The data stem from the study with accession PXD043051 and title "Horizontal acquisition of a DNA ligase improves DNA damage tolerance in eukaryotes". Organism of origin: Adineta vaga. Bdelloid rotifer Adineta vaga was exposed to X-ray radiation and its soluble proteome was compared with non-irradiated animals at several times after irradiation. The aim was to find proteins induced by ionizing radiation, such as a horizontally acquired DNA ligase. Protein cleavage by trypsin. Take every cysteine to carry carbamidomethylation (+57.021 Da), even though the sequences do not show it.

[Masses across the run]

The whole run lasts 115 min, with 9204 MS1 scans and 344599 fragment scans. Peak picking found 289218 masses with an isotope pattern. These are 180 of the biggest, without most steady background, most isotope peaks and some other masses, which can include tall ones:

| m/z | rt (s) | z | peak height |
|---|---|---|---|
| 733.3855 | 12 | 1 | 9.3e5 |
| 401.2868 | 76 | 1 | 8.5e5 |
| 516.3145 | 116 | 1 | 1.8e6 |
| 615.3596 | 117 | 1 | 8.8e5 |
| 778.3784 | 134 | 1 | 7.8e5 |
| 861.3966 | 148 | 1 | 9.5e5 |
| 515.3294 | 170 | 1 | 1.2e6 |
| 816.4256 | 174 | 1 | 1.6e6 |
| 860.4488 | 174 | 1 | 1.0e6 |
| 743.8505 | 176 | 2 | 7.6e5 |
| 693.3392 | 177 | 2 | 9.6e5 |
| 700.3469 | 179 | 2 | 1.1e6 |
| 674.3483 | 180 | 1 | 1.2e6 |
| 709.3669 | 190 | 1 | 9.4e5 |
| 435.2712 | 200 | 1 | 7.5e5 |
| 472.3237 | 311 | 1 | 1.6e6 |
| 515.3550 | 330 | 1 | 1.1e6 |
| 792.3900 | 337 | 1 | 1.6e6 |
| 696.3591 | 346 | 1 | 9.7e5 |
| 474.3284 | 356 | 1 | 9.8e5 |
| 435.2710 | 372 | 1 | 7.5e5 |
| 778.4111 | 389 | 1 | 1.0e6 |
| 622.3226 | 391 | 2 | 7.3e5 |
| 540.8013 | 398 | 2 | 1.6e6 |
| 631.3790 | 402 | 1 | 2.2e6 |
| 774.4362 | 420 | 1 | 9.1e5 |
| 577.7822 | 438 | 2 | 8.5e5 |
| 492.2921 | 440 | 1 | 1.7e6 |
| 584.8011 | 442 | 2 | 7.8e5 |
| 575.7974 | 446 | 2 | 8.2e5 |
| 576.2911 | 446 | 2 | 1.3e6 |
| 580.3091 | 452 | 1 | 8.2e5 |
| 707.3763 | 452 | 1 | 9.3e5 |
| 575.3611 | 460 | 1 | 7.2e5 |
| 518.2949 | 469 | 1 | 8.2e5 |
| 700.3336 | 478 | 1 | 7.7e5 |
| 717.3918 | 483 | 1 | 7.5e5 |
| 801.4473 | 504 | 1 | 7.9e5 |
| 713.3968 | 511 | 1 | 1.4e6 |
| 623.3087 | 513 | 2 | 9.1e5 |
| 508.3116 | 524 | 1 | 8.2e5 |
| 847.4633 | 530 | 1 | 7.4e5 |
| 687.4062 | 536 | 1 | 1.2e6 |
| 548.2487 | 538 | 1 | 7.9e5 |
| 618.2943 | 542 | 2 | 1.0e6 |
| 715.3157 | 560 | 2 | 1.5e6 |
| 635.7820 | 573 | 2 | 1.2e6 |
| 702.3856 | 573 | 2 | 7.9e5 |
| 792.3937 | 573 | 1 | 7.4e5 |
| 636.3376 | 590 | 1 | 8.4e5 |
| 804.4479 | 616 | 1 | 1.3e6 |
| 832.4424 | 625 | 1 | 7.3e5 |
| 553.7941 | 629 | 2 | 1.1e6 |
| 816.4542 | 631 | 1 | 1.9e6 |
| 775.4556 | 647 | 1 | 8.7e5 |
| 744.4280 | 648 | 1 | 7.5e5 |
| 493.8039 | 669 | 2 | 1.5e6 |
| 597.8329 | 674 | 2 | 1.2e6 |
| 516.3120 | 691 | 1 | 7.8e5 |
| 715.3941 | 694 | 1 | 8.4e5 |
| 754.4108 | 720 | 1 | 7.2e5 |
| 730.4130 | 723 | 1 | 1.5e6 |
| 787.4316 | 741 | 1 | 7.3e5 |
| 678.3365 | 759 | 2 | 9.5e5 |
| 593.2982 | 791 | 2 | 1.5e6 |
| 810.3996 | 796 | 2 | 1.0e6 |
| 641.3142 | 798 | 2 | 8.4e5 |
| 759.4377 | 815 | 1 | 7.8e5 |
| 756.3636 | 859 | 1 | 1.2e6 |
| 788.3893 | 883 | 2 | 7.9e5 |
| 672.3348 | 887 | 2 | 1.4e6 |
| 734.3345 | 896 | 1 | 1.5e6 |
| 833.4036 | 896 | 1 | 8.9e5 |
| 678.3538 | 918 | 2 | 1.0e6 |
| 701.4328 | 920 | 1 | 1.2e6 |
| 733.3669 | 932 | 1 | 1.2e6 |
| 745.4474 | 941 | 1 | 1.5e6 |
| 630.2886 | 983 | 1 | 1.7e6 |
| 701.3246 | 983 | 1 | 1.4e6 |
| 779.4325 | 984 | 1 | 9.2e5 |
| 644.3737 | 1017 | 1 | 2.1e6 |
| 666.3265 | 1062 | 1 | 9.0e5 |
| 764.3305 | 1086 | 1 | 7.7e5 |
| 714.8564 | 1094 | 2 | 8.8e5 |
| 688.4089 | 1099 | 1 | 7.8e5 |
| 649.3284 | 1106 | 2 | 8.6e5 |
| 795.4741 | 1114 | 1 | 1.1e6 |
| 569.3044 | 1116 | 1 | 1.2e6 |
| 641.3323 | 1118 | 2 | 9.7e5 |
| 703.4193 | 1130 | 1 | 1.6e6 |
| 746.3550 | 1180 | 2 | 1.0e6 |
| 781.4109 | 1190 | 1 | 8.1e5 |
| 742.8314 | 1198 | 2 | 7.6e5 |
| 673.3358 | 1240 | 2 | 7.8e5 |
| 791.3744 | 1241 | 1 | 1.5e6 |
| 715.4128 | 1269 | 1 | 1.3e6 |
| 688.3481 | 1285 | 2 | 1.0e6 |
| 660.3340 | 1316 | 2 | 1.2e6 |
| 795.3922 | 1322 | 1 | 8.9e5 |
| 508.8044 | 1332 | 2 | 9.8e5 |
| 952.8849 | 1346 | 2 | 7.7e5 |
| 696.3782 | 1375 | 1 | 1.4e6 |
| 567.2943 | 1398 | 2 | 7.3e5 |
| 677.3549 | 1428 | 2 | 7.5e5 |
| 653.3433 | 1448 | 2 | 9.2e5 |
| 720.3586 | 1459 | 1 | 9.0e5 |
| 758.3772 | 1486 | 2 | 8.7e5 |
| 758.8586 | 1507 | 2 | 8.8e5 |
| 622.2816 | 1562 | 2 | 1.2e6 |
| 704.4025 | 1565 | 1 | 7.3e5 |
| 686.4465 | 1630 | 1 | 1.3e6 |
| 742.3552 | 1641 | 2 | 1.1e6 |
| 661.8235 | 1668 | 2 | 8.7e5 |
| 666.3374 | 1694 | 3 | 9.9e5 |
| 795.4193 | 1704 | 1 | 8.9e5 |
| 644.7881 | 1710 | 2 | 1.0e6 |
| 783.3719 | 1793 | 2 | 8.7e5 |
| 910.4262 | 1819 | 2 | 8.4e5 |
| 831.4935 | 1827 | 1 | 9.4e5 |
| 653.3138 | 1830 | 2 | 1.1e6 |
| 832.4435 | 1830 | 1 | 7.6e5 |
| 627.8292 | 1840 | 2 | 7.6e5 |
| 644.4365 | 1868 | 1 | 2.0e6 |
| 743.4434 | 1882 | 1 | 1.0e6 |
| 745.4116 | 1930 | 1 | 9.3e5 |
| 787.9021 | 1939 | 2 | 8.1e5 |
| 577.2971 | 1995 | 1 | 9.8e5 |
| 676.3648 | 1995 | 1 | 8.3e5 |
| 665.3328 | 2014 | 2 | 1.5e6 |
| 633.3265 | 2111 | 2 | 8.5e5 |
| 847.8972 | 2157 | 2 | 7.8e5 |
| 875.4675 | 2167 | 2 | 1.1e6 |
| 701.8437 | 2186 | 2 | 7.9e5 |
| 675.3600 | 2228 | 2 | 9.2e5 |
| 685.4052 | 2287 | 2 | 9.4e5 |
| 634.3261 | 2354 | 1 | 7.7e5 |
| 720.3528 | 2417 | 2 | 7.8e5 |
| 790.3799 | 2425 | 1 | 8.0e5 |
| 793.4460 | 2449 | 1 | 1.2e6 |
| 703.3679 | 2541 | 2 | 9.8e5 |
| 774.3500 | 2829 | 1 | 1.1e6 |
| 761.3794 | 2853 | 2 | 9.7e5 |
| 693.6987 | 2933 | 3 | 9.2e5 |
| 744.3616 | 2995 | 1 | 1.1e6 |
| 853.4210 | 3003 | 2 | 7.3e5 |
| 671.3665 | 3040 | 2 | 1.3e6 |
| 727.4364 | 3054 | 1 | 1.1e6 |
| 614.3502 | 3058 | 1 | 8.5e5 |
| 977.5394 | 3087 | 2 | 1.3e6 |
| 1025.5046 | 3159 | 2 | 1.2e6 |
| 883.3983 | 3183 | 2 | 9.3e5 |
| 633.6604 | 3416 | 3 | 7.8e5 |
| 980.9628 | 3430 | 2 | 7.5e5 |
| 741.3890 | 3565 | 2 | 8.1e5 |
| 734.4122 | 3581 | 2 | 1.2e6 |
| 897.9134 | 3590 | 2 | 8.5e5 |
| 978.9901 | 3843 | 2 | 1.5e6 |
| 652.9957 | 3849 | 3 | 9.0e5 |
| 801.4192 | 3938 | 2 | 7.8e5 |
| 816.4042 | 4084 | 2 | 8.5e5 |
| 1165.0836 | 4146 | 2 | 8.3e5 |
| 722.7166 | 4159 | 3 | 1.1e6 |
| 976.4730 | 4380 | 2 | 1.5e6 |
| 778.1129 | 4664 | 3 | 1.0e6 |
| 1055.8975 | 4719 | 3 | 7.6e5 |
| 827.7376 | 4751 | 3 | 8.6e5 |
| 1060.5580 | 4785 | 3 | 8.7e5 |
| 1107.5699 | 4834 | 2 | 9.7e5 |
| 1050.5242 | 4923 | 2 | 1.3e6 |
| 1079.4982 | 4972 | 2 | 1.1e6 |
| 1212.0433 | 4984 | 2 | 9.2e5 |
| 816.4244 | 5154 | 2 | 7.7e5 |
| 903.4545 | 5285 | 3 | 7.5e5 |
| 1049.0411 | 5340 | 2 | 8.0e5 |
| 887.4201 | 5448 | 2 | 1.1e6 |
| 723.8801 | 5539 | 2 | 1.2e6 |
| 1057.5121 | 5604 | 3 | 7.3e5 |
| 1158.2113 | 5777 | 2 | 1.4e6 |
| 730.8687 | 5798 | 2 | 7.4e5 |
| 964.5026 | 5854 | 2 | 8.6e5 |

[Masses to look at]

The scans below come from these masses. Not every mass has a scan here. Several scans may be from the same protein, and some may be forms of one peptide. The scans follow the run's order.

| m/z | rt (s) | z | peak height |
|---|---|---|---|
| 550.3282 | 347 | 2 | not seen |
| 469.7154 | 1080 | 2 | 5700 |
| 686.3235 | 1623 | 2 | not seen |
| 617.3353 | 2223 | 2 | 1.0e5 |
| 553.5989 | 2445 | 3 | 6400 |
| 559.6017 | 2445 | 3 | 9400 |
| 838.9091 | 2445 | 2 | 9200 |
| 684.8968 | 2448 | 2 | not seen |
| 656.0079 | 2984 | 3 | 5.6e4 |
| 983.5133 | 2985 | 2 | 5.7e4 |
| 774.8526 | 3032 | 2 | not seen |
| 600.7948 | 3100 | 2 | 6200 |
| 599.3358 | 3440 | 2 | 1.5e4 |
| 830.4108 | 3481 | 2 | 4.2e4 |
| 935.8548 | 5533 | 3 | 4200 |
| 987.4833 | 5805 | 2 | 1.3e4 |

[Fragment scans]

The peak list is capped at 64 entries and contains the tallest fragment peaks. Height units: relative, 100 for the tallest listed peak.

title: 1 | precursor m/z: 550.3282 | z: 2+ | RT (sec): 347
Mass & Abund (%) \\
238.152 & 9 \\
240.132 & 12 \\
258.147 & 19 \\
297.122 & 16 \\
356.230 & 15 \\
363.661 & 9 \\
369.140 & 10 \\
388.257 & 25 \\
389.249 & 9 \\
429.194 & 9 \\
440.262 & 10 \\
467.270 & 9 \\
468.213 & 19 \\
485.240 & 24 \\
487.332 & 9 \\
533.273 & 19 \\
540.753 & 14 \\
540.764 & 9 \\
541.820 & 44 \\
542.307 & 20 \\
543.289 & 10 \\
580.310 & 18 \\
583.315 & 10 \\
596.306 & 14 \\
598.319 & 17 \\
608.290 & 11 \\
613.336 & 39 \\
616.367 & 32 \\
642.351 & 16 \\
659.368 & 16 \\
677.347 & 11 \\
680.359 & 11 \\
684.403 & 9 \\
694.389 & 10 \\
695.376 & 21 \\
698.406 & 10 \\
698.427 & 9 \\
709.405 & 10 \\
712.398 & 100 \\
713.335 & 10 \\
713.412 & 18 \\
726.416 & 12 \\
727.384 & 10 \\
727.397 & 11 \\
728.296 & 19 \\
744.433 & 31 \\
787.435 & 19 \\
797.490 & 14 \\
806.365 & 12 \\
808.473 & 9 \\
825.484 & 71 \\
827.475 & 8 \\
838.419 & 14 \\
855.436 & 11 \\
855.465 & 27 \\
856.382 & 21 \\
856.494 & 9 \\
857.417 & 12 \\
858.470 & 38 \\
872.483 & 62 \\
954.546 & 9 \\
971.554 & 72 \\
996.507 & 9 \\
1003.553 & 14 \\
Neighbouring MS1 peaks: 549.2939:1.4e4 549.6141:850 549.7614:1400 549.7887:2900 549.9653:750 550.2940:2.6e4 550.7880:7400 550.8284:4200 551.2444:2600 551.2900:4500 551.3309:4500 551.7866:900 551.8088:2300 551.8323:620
Peak annotations: {"258.147": "y2-NH3", "356.230": "b3", "388.257": "y3", "485.240": "int. VQQE", "541.820": "parent-NH3^2", "596.306": "b5-NH3", "613.336": "b5", "616.367": "y5", "684.403": "a6", "694.389": "b6-H2O", "695.376": "b6-NH3", "712.398": "b6", "726.416": "y6-H2O", "727.397": "y6-NH3", "744.433": "y6", "797.490": "a7", "825.484": "b7", "855.465": "y7-NH3", "872.483": "y7", "971.554": "y8"}
Top candidate: KVQQEVLQK
Est. probability: 99%

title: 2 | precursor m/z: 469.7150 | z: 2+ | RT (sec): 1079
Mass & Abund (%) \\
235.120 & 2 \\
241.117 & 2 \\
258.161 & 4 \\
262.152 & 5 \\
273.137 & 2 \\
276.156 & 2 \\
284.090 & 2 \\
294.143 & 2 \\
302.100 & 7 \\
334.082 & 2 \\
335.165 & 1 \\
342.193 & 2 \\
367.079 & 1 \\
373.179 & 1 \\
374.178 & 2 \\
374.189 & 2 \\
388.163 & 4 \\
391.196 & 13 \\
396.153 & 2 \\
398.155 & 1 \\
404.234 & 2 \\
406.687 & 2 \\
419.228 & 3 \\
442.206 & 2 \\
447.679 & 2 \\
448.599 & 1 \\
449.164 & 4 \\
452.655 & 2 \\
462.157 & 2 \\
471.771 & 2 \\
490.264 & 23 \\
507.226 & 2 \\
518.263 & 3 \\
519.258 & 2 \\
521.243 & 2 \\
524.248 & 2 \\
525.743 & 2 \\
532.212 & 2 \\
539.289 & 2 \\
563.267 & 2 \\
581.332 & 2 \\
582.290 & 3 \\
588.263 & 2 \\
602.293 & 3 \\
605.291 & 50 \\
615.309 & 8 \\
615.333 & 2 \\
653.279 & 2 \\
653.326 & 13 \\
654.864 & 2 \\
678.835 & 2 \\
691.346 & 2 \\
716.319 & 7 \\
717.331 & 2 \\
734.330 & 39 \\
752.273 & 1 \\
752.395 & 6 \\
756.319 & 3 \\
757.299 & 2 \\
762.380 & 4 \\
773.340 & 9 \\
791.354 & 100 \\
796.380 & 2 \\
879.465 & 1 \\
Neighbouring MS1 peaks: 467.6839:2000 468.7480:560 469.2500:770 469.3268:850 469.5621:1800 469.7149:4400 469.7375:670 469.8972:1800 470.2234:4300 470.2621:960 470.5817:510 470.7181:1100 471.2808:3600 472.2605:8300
Peak annotations: {"262.152": "y2", "284.090": "int. GED-H2O", "294.143": "y5-H2O^2", "302.100": "int. GED", "391.196": "y3", "449.164": "b4", "490.264": "y4", "588.263": "y5-NH3", "605.291": "y5", "716.319": "y6-H2O", "734.330": "y6", "773.340": "y7-H2O", "791.354": "y7"}
Top candidate: FGEDVESR
Est. probability: 99%

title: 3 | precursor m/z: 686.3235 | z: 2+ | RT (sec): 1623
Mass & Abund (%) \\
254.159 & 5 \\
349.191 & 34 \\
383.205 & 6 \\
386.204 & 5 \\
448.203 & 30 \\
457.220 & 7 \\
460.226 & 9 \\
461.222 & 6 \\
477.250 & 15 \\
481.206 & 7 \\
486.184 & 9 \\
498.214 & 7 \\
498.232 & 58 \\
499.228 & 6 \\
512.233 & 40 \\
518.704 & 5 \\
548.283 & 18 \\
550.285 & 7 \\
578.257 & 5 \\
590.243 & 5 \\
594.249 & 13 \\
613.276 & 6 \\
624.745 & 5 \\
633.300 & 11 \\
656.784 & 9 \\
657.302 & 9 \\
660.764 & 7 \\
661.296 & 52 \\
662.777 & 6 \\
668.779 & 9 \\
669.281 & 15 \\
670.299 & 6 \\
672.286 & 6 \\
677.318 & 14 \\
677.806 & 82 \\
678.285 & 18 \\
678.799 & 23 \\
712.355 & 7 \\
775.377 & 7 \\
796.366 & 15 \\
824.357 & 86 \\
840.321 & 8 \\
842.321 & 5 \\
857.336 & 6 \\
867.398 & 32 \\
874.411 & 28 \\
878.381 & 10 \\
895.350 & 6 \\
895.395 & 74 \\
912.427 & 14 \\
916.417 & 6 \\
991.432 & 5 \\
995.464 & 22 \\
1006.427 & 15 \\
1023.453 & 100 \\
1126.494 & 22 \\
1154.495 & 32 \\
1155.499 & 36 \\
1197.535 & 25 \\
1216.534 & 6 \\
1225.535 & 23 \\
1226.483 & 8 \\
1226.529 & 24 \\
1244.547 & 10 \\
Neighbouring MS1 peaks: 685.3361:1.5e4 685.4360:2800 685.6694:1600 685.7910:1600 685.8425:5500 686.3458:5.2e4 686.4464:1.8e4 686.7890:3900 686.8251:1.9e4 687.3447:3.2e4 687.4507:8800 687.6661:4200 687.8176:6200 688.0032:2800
Peak annotations: {"254.159": "b2", "349.191": "y3", "383.205": "b3", "448.203": "b7^2", "460.226": "y4-NH3", "477.250": "y4", "481.206": "b4-NH3", "498.232": "b4", "512.233": "b8^2", "548.283": "y5", "613.276": "b10^2", "633.300": "a5", "661.296": "b5", "677.318": "parent-H2O^2", "677.806": "parent-NH3^2", "796.366": "a6", "824.357": "b6", "867.398": "a7", "874.411": "y7", "895.395": "b7", "995.464": "a8", "1006.427": "b8-NH3", "1023.453": "b8", "1126.494": "a9", "1154.495": "b9", "1155.499": "b9 13C", "1197.535": "y10-H2O", "1225.535": "b10", "1226.529": "b10 13C"}
Top candidate: RPEDYYAQMAK
Est. probability: 99%

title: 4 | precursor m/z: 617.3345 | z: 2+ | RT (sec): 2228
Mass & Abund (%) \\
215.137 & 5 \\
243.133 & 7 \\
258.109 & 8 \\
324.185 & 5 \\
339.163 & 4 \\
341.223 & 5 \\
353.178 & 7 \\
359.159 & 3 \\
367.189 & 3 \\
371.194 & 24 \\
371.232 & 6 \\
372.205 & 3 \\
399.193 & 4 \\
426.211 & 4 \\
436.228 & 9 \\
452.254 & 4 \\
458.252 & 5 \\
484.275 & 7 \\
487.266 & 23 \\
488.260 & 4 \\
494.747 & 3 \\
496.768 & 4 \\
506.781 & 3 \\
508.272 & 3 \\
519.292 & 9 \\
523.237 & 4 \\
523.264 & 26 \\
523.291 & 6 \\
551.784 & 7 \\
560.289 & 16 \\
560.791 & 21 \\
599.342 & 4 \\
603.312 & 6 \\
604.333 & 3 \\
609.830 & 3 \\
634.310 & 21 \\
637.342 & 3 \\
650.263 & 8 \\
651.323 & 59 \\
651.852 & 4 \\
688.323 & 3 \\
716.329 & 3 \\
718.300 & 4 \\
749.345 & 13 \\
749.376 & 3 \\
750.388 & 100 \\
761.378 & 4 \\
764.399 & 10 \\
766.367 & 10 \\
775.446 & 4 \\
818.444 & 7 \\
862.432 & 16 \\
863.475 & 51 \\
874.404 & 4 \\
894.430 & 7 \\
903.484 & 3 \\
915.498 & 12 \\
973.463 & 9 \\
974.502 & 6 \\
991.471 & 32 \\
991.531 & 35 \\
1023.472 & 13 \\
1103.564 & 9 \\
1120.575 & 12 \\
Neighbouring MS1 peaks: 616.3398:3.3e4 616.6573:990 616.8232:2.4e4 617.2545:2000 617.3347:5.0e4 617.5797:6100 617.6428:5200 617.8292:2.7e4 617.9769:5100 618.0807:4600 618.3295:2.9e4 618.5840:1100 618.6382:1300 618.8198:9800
Peak annotations: {"215.137": "a2", "243.133": "b2", "258.109": "int. EQ", "353.178": "b3-H2O", "367.189": "y6-NH3^2", "371.194": "b3", "436.228": "y3", "484.275": "b4", "487.266": "y8-H2O^2", "523.264": "y4", "551.784": "y9-H2O^2", "560.791": "y9^2", "651.323": "y5", "750.388": "y6", "863.475": "y7", "974.502": "y8-NH3", "991.531": "y8", "1120.575": "y9"}
Top candidate: IEQIVQSNFR
Est. probability: 99%

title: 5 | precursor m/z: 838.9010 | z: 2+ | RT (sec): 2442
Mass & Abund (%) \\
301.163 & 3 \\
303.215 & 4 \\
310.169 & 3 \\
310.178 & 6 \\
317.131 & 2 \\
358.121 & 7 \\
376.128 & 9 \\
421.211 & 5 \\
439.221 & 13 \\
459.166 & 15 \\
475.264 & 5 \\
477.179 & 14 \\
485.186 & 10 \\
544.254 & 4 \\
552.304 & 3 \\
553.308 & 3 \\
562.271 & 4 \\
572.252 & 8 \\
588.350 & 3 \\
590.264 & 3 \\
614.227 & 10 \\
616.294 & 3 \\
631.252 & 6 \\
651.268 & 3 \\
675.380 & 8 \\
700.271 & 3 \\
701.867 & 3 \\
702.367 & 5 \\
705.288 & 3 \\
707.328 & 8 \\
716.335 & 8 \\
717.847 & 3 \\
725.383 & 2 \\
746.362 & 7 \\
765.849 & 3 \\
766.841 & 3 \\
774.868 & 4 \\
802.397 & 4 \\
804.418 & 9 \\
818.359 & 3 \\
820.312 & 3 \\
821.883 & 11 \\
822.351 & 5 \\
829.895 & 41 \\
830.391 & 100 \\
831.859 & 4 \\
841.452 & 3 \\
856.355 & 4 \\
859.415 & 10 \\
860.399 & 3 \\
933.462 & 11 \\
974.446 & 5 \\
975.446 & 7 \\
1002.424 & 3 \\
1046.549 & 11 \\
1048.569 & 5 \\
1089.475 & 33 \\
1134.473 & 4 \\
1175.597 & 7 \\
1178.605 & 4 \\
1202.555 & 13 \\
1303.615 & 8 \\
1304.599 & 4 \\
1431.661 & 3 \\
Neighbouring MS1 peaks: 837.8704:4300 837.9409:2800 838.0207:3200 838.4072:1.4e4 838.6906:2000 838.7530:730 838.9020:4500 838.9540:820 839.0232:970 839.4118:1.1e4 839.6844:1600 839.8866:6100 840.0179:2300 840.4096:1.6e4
Peak annotations: {"303.215": "y2", "317.131": "int. GMQ", "475.264": "y4", "485.186": "b5-NH3", "588.350": "y5", "614.227": "b6-NH3", "631.252": "b6", "675.380": "y6", "717.847": "y12^2", "746.362": "y13^2", "765.849": "b14^2", "774.868": "y14^2", "804.418": "y7", "829.895": "parent-H2O^2", "830.391": "parent-NH3^2", "856.355": "b8-NH3", "933.462": "y8", "1002.424": "b9", "1046.549": "y9", "1175.597": "y10"}
Top candidate: QGGMQELEESLGDRK
Est. probability: 99%

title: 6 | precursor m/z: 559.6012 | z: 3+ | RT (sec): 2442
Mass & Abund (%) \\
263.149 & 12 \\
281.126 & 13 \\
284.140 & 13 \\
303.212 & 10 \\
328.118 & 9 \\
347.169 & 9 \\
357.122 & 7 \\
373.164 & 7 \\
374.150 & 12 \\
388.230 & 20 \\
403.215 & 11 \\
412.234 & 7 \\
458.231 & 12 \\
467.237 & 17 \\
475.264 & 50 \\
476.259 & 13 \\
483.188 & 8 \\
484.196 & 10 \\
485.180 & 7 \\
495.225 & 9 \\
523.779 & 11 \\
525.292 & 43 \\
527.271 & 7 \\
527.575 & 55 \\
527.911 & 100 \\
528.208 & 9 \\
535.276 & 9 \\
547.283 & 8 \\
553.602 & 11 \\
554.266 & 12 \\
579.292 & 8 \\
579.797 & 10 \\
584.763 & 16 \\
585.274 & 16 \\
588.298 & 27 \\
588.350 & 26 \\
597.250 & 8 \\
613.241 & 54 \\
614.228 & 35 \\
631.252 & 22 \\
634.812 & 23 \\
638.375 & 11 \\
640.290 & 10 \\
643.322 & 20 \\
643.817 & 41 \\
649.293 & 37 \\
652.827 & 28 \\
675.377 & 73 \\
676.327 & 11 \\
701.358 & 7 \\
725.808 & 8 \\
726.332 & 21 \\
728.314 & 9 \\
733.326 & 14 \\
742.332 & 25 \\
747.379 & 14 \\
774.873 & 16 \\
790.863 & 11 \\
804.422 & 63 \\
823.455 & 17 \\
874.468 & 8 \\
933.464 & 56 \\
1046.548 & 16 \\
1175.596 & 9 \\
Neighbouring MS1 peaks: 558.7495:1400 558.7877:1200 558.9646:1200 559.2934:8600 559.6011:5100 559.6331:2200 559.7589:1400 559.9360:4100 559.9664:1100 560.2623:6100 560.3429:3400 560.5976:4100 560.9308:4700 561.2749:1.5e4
Same neutral mass as scan 5, in a different charge state and at about the same time. The peaks in common include that scan's y4, y5, y6, y7, y8, y9, y10 and y14^2.
Peak annotations: {"303.212": "y2", "357.122": "b4-NH3", "374.150": "b4", "458.231": "y4-NH3", "467.237": "y8^2", "475.264": "y4", "484.196": "b5-H2O", "485.180": "b5-NH3", "523.779": "y9^2", "553.602": "parent-H2O^3", "579.292": "y10-H2O^2", "579.797": "y10-H2O^2 13C", "588.298": "y10^2", "588.350": "y5", "613.241": "b6-H2O", "614.228": "b6-NH3", "631.252": "b6", "643.322": "y11-H2O^2", "643.817": "y11-NH3^2", "675.377": "y6", "726.332": "b7-H2O", "774.873": "y14^2", "804.422": "y7", "933.464": "y8", "1046.548": "y9", "1175.596": "y10"}
Top candidate: QGGMQELEESLGDRK
Est. probability: 99%

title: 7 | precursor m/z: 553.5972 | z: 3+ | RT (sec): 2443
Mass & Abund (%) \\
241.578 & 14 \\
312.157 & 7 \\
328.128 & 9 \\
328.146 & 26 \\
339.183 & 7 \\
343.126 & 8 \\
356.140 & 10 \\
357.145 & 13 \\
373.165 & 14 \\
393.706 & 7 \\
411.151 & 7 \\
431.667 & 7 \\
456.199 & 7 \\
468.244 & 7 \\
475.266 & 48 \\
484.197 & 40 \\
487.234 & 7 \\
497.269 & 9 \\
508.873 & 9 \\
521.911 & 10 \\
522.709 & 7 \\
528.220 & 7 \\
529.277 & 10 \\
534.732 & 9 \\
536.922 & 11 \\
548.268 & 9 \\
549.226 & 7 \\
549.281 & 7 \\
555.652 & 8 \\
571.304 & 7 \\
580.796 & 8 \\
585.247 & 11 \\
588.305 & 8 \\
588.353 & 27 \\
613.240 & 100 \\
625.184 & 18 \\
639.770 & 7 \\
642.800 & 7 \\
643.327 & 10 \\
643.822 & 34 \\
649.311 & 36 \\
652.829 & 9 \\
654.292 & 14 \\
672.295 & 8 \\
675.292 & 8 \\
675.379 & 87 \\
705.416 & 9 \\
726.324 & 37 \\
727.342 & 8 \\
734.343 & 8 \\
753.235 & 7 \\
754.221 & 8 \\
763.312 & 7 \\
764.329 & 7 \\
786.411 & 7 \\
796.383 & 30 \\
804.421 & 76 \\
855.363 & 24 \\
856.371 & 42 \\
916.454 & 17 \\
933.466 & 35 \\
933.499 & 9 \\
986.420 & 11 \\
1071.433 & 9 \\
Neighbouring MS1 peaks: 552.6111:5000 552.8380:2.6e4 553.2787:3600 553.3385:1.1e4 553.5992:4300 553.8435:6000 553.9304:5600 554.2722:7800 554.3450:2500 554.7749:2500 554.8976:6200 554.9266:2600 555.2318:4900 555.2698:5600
Compared with scan 6, this peptide measures about 18.01 Da lighter. The peaks in common include that scan's y4, y5, y6, y7 and y8. Shifted by that mass: that scan's b6 to 613.240.
Peak annotations: {"356.140": "b4-H2O", "393.706": "y7-H2O^2", "475.266": "y4", "484.197": "b5-H2O", "585.247": "a6", "588.353": "y5", "613.240": "b6", "643.327": "y11^2", "675.379": "y6", "726.324": "b7", "786.411": "y7-H2O", "804.421": "y7", "855.363": "b8", "916.454": "y8-NH3", "933.466": "y8", "1071.433": "b10"}
Top candidate: QGGMQE[-18.0106]LEESLGDRK
Est. probability: 80%
Alternative assignments: none of these [20%]

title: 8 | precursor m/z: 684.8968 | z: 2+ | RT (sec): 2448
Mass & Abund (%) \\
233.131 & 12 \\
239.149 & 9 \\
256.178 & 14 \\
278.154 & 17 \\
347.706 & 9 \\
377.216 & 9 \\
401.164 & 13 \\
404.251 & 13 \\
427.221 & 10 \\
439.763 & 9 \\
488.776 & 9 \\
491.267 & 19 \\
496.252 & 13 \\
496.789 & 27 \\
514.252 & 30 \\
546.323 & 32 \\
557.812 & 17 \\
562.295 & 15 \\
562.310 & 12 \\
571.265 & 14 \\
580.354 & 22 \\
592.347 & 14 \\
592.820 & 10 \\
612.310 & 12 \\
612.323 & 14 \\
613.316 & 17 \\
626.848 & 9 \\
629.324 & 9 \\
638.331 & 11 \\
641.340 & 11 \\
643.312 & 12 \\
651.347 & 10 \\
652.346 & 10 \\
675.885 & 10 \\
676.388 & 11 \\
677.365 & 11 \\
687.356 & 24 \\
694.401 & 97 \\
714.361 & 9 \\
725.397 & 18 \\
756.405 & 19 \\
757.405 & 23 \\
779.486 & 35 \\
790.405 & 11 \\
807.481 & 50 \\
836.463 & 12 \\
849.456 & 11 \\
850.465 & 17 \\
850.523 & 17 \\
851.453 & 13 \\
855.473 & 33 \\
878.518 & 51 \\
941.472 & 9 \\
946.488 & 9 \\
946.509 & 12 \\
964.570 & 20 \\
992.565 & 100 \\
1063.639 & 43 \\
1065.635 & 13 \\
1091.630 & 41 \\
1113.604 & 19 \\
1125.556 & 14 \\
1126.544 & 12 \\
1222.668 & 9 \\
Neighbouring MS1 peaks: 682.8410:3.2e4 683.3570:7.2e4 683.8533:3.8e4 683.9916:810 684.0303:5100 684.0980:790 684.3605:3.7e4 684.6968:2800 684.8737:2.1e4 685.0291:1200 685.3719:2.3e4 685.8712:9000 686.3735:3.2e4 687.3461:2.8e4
Peak annotations: {"278.154": "y2", "347.706": "b6^2", "377.216": "y3", "404.251": "b7^2", "439.763": "b8^2", "491.267": "y4", "496.789": "b9^2", "546.323": "b10^2", "562.295": "y5", "580.354": "b5", "675.885": "parent-H2O^2", "676.388": "b6-H2O", "677.365": "b6-NH3", "694.401": "b6", "779.486": "a7", "807.481": "b7", "850.523": "a8", "878.518": "b8", "964.570": "a9", "992.565": "b9", "1063.639": "a10", "1091.630": "b10", "1113.604": "y10", "1222.668": "b11"}
Top candidate: [+27.9949]-VKPNINLANVMK
Est. probability: 80%
Alternative assignments: none of these [20%]

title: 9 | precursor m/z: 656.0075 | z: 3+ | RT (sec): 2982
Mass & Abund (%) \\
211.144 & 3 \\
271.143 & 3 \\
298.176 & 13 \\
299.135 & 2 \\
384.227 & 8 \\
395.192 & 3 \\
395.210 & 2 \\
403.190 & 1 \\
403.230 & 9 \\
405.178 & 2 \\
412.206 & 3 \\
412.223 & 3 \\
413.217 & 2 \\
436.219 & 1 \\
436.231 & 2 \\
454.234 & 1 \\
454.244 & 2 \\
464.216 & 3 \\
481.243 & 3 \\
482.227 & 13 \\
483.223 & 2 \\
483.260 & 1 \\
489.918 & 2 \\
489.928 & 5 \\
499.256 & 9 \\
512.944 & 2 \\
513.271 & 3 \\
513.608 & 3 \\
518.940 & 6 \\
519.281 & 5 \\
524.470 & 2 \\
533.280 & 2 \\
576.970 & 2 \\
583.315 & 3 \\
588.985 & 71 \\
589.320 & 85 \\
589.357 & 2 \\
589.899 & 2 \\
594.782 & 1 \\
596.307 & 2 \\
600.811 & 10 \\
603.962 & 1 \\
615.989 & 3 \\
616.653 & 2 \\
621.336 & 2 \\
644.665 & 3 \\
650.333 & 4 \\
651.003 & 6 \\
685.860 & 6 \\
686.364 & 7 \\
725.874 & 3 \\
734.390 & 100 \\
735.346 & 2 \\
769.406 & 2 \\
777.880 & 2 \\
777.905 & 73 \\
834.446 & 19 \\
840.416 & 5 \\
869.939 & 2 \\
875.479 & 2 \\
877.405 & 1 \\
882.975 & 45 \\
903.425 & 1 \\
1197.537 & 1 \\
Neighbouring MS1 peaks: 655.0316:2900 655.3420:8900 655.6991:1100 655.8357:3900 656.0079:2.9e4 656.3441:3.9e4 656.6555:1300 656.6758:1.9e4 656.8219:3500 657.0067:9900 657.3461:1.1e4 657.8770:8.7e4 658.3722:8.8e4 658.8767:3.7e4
Peak annotations: {"211.144": "int. PL", "271.143": "a3", "298.176": "int. PLS", "299.135": "b3", "384.227": "a4", "395.192": "b4-NH3", "412.206": "y7-NH3^2", "412.223": "b4", "454.234": "int. QPEV", "481.243": "b5-H2O", "482.227": "b5-NH3", "499.256": "b5", "588.985": "y16^3", "589.320": "y16^3 13C", "596.307": "b6", "600.811": "y10^2", "650.333": "parent-NH3^3", "685.860": "y12^2", "686.364": "y12^2 13C", "725.874": "y13-NH3^2", "734.390": "y13^2", "777.905": "y14^2", "834.446": "y15^2", "840.416": "y7", "882.975": "y16^2"}
Top candidate: SNPLSPGLGFRPQPEVDR
Est. probability: 90%

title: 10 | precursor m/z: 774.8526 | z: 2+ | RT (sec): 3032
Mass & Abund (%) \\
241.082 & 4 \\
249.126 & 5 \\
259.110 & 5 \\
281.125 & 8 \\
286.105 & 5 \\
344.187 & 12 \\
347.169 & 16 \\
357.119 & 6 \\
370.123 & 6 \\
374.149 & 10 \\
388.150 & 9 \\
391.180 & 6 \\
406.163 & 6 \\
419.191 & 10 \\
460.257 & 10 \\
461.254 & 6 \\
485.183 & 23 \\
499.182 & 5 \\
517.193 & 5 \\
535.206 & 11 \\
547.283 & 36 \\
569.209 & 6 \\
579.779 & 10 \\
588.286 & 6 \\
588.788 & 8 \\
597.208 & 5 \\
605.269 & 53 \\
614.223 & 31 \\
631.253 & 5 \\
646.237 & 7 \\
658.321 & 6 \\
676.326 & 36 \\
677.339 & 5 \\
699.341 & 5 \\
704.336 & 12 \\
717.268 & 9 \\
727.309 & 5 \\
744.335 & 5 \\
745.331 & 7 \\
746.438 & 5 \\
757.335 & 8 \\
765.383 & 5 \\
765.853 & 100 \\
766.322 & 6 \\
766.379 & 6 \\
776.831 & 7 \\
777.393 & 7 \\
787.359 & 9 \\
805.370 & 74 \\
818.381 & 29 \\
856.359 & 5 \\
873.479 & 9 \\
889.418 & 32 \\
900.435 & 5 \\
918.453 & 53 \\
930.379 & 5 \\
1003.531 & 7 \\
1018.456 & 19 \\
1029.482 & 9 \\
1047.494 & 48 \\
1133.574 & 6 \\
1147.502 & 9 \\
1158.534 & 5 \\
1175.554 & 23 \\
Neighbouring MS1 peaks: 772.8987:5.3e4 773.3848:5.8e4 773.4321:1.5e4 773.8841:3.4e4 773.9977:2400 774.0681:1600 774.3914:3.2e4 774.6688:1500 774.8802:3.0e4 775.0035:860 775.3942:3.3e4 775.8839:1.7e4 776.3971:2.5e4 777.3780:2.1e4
Compared with scan 6, the neutral mass is about 128.09 Da lighter. Recurring here: that scan's b4 and b6. Moved by the same mass: scan 6's y4 to 347.169 (y3 here), y5 to 460.257 (y4 here), y6 to 547.283 (y5 here), y7 to 676.326 (y6 here), y8 to 805.370 (y7 here).
Peak annotations: {"347.169": "y3", "357.119": "b4-NH3", "374.149": "b4", "460.257": "y4", "485.183": "b5-NH3", "547.283": "y5", "588.286": "y10^2", "588.788": "y10^2 13C", "614.223": "b6-NH3", "631.253": "b6", "658.321": "y6-H2O", "676.326": "y6", "727.309": "b7-NH3", "744.335": "b7", "765.853": "parent-H2O^2", "787.359": "y7-H2O", "805.370": "y7", "856.359": "b8-NH3", "900.435": "y8-H2O", "918.453": "y8", "1029.482": "y9-H2O", "1047.494": "y9", "1158.534": "y10-NH3", "1175.554": "y10"}
Top candidate: QGGMQELEESLGDR
Est. probability: 99%

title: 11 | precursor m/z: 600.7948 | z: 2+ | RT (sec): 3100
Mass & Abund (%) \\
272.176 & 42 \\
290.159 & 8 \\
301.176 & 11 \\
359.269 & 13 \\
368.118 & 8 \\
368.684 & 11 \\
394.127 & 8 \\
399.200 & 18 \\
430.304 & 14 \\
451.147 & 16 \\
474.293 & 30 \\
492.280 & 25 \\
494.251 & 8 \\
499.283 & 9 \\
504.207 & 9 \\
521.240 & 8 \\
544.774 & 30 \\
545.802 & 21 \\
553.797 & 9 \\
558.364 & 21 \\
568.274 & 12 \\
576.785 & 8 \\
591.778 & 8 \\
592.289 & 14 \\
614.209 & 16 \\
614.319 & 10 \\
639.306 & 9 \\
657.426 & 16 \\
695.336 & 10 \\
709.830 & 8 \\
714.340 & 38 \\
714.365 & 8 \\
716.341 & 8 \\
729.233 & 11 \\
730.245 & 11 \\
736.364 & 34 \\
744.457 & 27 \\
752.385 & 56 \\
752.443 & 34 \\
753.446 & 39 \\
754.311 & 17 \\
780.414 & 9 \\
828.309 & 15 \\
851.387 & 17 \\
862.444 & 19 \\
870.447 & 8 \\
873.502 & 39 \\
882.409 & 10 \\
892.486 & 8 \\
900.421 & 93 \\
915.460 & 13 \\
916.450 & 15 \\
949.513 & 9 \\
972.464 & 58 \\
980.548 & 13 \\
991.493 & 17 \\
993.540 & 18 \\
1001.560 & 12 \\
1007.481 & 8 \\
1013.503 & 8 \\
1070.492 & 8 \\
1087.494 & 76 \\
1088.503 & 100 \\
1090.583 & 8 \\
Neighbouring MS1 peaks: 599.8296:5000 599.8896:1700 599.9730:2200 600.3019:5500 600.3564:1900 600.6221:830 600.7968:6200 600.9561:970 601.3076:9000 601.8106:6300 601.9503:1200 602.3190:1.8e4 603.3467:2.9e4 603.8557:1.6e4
Peak annotations: no ion series assigned
Top candidate: not identified

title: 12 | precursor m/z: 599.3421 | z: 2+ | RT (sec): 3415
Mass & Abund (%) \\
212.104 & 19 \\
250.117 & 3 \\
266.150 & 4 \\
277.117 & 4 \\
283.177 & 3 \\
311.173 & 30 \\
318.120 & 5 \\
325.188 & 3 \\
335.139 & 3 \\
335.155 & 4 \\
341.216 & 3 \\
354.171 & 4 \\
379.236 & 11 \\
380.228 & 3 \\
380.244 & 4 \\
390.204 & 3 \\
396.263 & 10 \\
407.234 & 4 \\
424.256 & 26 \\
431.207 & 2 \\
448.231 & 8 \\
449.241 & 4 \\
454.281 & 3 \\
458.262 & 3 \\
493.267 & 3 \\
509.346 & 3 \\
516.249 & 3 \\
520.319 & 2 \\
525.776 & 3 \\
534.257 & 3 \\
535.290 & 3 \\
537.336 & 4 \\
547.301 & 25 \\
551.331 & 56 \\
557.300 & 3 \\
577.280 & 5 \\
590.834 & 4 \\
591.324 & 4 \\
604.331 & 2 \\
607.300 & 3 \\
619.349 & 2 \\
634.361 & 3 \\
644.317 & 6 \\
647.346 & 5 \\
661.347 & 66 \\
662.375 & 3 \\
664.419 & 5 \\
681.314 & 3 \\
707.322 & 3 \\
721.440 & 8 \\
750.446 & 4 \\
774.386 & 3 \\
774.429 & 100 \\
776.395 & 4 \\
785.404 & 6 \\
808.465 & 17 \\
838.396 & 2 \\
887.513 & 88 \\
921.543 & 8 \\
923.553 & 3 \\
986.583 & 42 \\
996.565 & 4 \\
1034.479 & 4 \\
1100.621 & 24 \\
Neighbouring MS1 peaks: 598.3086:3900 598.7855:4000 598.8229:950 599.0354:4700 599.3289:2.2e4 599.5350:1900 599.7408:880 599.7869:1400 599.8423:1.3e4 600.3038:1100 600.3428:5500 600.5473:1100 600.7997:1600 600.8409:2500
Peak annotations: {"212.104": "b2", "283.177": "a3", "311.173": "b3", "318.120": "y2-NH3", "335.155": "y2", "341.216": "int. LIN", "396.263": "a4", "407.234": "b4-NH3", "424.256": "b4", "431.207": "y3-NH3", "448.231": "y3", "509.346": "a5", "520.319": "b5-NH3", "537.336": "b5", "547.301": "y4", "590.834": "parent-NH3^2", "634.361": "b6-NH3", "644.317": "y5-NH3", "661.347": "y5", "750.446": "b7", "774.429": "y6", "887.513": "y7", "986.583": "y8", "1100.621": "y9"}
Top candidate: PNVLINVICR
Est. probability: 99%

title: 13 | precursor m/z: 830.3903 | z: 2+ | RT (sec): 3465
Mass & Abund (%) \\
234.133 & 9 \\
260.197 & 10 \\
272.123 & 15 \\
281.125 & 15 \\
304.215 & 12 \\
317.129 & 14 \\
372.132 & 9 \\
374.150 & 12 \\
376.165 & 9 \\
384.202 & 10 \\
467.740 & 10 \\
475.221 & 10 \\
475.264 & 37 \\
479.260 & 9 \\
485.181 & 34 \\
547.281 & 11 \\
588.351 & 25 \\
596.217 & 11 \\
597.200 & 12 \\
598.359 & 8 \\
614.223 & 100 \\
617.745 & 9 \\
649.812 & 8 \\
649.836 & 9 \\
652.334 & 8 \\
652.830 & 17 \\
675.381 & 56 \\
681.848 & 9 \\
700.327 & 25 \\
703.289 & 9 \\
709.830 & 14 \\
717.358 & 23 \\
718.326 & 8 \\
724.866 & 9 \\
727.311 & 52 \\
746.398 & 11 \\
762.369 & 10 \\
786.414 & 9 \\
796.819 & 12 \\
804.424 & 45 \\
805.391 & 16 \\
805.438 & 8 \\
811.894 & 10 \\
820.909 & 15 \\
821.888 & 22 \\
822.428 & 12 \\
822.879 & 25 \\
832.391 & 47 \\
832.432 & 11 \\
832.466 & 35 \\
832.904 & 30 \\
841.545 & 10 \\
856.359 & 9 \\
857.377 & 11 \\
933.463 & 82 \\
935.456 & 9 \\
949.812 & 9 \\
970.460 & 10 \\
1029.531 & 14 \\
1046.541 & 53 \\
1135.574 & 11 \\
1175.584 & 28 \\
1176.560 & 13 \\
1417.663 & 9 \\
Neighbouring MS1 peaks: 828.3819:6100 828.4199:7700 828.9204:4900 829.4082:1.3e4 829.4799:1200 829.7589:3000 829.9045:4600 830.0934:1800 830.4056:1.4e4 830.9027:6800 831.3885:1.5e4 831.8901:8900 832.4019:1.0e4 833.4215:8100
Against scan 6, the neutral mass is about 17.02 Da lighter. Recurring here: scan 6's y4, y5, y6, y7, y8, y9 and y10. Moved by the same mass: that scan's b6 to 614.223.
Peak annotations: {"317.129": "int. GMQ", "374.150": "int. GGMQ", "475.264": "y4", "485.181": "b5", "588.351": "y5", "596.217": "b6-H2O", "597.200": "b6-NH3", "614.223": "b6", "652.334": "y11^2", "675.381": "y6", "727.311": "b7", "786.414": "y7-H2O", "804.424": "y7", "821.888": "parent-NH3^2", "856.359": "b8", "933.463": "y8", "1029.531": "y9-NH3", "1046.541": "y9", "1175.584": "y10", "1417.663": "y12-NH3"}
Top candidate: [-17.0265]-QGGMQELEESLGDRK
Est. probability: 99%

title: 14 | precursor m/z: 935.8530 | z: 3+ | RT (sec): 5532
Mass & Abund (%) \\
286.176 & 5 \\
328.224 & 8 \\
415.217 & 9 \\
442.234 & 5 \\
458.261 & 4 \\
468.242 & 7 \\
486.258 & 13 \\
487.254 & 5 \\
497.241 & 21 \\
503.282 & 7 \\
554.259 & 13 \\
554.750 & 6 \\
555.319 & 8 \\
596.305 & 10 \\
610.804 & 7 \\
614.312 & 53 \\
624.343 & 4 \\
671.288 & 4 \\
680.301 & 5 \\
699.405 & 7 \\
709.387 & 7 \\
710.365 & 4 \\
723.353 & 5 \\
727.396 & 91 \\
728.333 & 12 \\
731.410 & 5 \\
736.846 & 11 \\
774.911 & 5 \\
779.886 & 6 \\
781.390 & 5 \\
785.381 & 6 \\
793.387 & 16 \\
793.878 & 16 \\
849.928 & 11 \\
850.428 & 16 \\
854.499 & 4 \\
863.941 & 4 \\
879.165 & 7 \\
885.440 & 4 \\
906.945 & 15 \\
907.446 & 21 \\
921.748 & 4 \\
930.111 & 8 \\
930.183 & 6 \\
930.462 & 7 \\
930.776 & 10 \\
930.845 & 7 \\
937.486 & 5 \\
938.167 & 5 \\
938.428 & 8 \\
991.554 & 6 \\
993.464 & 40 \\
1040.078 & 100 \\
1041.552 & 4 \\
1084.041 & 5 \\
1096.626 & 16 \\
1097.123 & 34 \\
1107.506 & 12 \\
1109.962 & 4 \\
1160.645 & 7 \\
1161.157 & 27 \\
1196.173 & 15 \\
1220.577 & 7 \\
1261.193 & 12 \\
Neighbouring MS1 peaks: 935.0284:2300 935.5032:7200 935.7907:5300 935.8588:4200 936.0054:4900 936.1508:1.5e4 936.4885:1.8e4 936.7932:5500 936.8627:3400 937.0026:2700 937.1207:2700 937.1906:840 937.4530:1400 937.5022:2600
Peak annotations: {"286.176": "b3", "415.217": "b4", "458.261": "a5", "468.242": "b5-H2O", "486.258": "b5", "596.305": "b6-H2O", "614.312": "b6", "699.405": "a7", "709.387": "b7-H2O", "710.365": "b7-NH3", "727.396": "b7", "930.183": "parent-NH3^3", "991.554": "y17^2", "1040.078": "y18^2", "1096.626": "y19^2", "1097.123": "y19^2 13C", "1160.645": "y20^2", "1196.173": "y21^2"}
Top candidate: TAIEAQIPIVPIVFSSYKPIYNVDK
Est. probability: 90%

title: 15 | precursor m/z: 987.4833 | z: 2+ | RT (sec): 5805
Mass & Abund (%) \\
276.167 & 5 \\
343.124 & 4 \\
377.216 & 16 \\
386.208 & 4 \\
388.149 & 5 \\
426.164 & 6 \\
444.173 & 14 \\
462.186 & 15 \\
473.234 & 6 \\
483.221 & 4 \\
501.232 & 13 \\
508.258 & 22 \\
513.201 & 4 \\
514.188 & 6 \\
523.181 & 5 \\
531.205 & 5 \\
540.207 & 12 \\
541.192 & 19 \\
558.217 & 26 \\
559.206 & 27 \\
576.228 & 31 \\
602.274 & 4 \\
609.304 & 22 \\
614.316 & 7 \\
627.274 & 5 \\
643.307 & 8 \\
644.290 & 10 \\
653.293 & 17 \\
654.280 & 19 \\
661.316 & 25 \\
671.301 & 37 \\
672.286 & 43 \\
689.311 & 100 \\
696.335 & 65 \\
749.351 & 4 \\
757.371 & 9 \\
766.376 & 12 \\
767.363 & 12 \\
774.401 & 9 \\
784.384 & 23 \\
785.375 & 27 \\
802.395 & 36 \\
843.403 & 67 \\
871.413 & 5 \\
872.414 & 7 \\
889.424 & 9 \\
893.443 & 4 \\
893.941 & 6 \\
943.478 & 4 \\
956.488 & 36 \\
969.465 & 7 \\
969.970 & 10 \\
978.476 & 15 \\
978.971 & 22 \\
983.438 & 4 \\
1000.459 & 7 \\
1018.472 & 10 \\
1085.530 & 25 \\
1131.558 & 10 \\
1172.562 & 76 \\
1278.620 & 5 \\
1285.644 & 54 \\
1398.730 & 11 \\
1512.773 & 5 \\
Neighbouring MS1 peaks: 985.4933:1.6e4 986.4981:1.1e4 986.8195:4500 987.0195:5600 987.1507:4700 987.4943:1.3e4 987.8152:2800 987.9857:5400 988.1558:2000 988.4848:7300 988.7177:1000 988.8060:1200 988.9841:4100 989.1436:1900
Peak annotations: {"276.167": "y2", "343.124": "b4-H2O", "377.216": "y3", "388.149": "int. DGTN", "444.173": "b5-H2O", "462.186": "b5", "508.258": "y4", "558.217": "b6-H2O", "576.228": "b6", "609.304": "y5", "661.316": "a7", "671.301": "b7-H2O", "672.286": "b7-NH3", "689.311": "b7", "696.335": "y6", "774.401": "a8", "784.384": "b8-H2O", "785.375": "b8-NH3", "802.395": "b8", "843.403": "y7", "871.413": "b9-H2O", "889.424": "b9", "893.443": "y16^2", "893.941": "y16^2 13C", "956.488": "y8", "978.476": "parent-H2O^2", "978.971": "parent-NH3^2", "1000.459": "b10-H2O", "1018.472": "b10", "1085.530": "y9", "1131.558": "b11", "1172.562": "y10", "1278.620": "b12", "1285.644": "y11", "1398.730": "y12", "1512.773": "y13"}
Top candidate: STDGTNLISELFSTMTTR
Est. probability: 99%

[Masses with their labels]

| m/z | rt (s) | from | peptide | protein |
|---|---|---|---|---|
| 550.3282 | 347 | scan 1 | KVQQEVLQK | Uncharacterized protein (A0A813YE61) |
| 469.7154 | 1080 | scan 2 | FGEDVESR | Large proline-rich protein BAG6 (A0A814B5I1) |
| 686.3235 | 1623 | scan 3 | RPEDYYAQMAK | Uncharacterized protein (A0A813YE61) |
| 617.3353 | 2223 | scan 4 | IEQIVQSNFR | Large proline-rich protein BAG6 (A0A814B5I1) |
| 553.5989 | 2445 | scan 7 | QGGMQE[-18.0106]LEESLGDRK (uncertain) | Uncharacterized protein (A0A813YE61), if the peptide is right |
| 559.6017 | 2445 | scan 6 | QGGMQELEESLGDRK | Uncharacterized protein (A0A813YE61) |
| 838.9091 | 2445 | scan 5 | QGGMQELEESLGDRK | Uncharacterized protein (A0A813YE61) |
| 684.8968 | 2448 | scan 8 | [+27.9949]-VKPNINLANVMK (uncertain) | Large proline-rich protein BAG6 (A0A814B5I1), if the peptide is right |
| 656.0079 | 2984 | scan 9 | SNPLSPGLGFRPQPEVDR | Uncharacterized protein (A0A814IZQ0) |
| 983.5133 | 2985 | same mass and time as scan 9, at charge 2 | SNPLSPGLGFRPQPEVDR | Uncharacterized protein (A0A814IZQ0) |
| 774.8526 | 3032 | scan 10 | QGGMQELEESLGDR | Uncharacterized protein (A0A813YE61) |
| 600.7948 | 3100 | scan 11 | no label | - |
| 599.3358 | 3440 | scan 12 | PNVLINVICR | Uncharacterized protein (A0A814IZQ0) |
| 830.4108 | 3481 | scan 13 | [-17.0265]-QGGMQELEESLGDRK | Uncharacterized protein (A0A813YE61) |
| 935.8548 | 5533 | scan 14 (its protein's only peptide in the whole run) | TAIEAQIPIVPIVFSSYKPIYNVDK | 1-acyl-sn-glycerol-3-phosphate acyltransferase (A0A815B9U8) (rests on one peptide) |
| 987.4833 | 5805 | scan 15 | STDGTNLISELFSTMTTR | Large proline-rich protein BAG6 (A0A814B5I1) |

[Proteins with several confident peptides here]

- Scans 1, 3, 5, 6, 10 and 13: 4 peptides of Uncharacterized protein (EDS130_LOCUS8892, A0A813YE61, Adineta ricciae). These scans cover residues 130-140, 177-185 and 205-219 of its 307 residues. Scan 7 may belong here too.
- Scans 2, 4 and 15: 3 peptides of Large proline-rich protein BAG6 (JYZ213_LOCUS11815, A0A814B5I1, Adineta steineri). These scans cover residues 201-210, 1058-1065 and 1117-1134 of its 1495 residues. Scan 8 may belong here too.
- Scans 9 and 12: 2 peptides of Uncharacterized protein (EDS130_LOCUS16395, A0A814IZQ0, Adineta ricciae). These scans cover residues 75-92 and 265-274 of its 311 residues.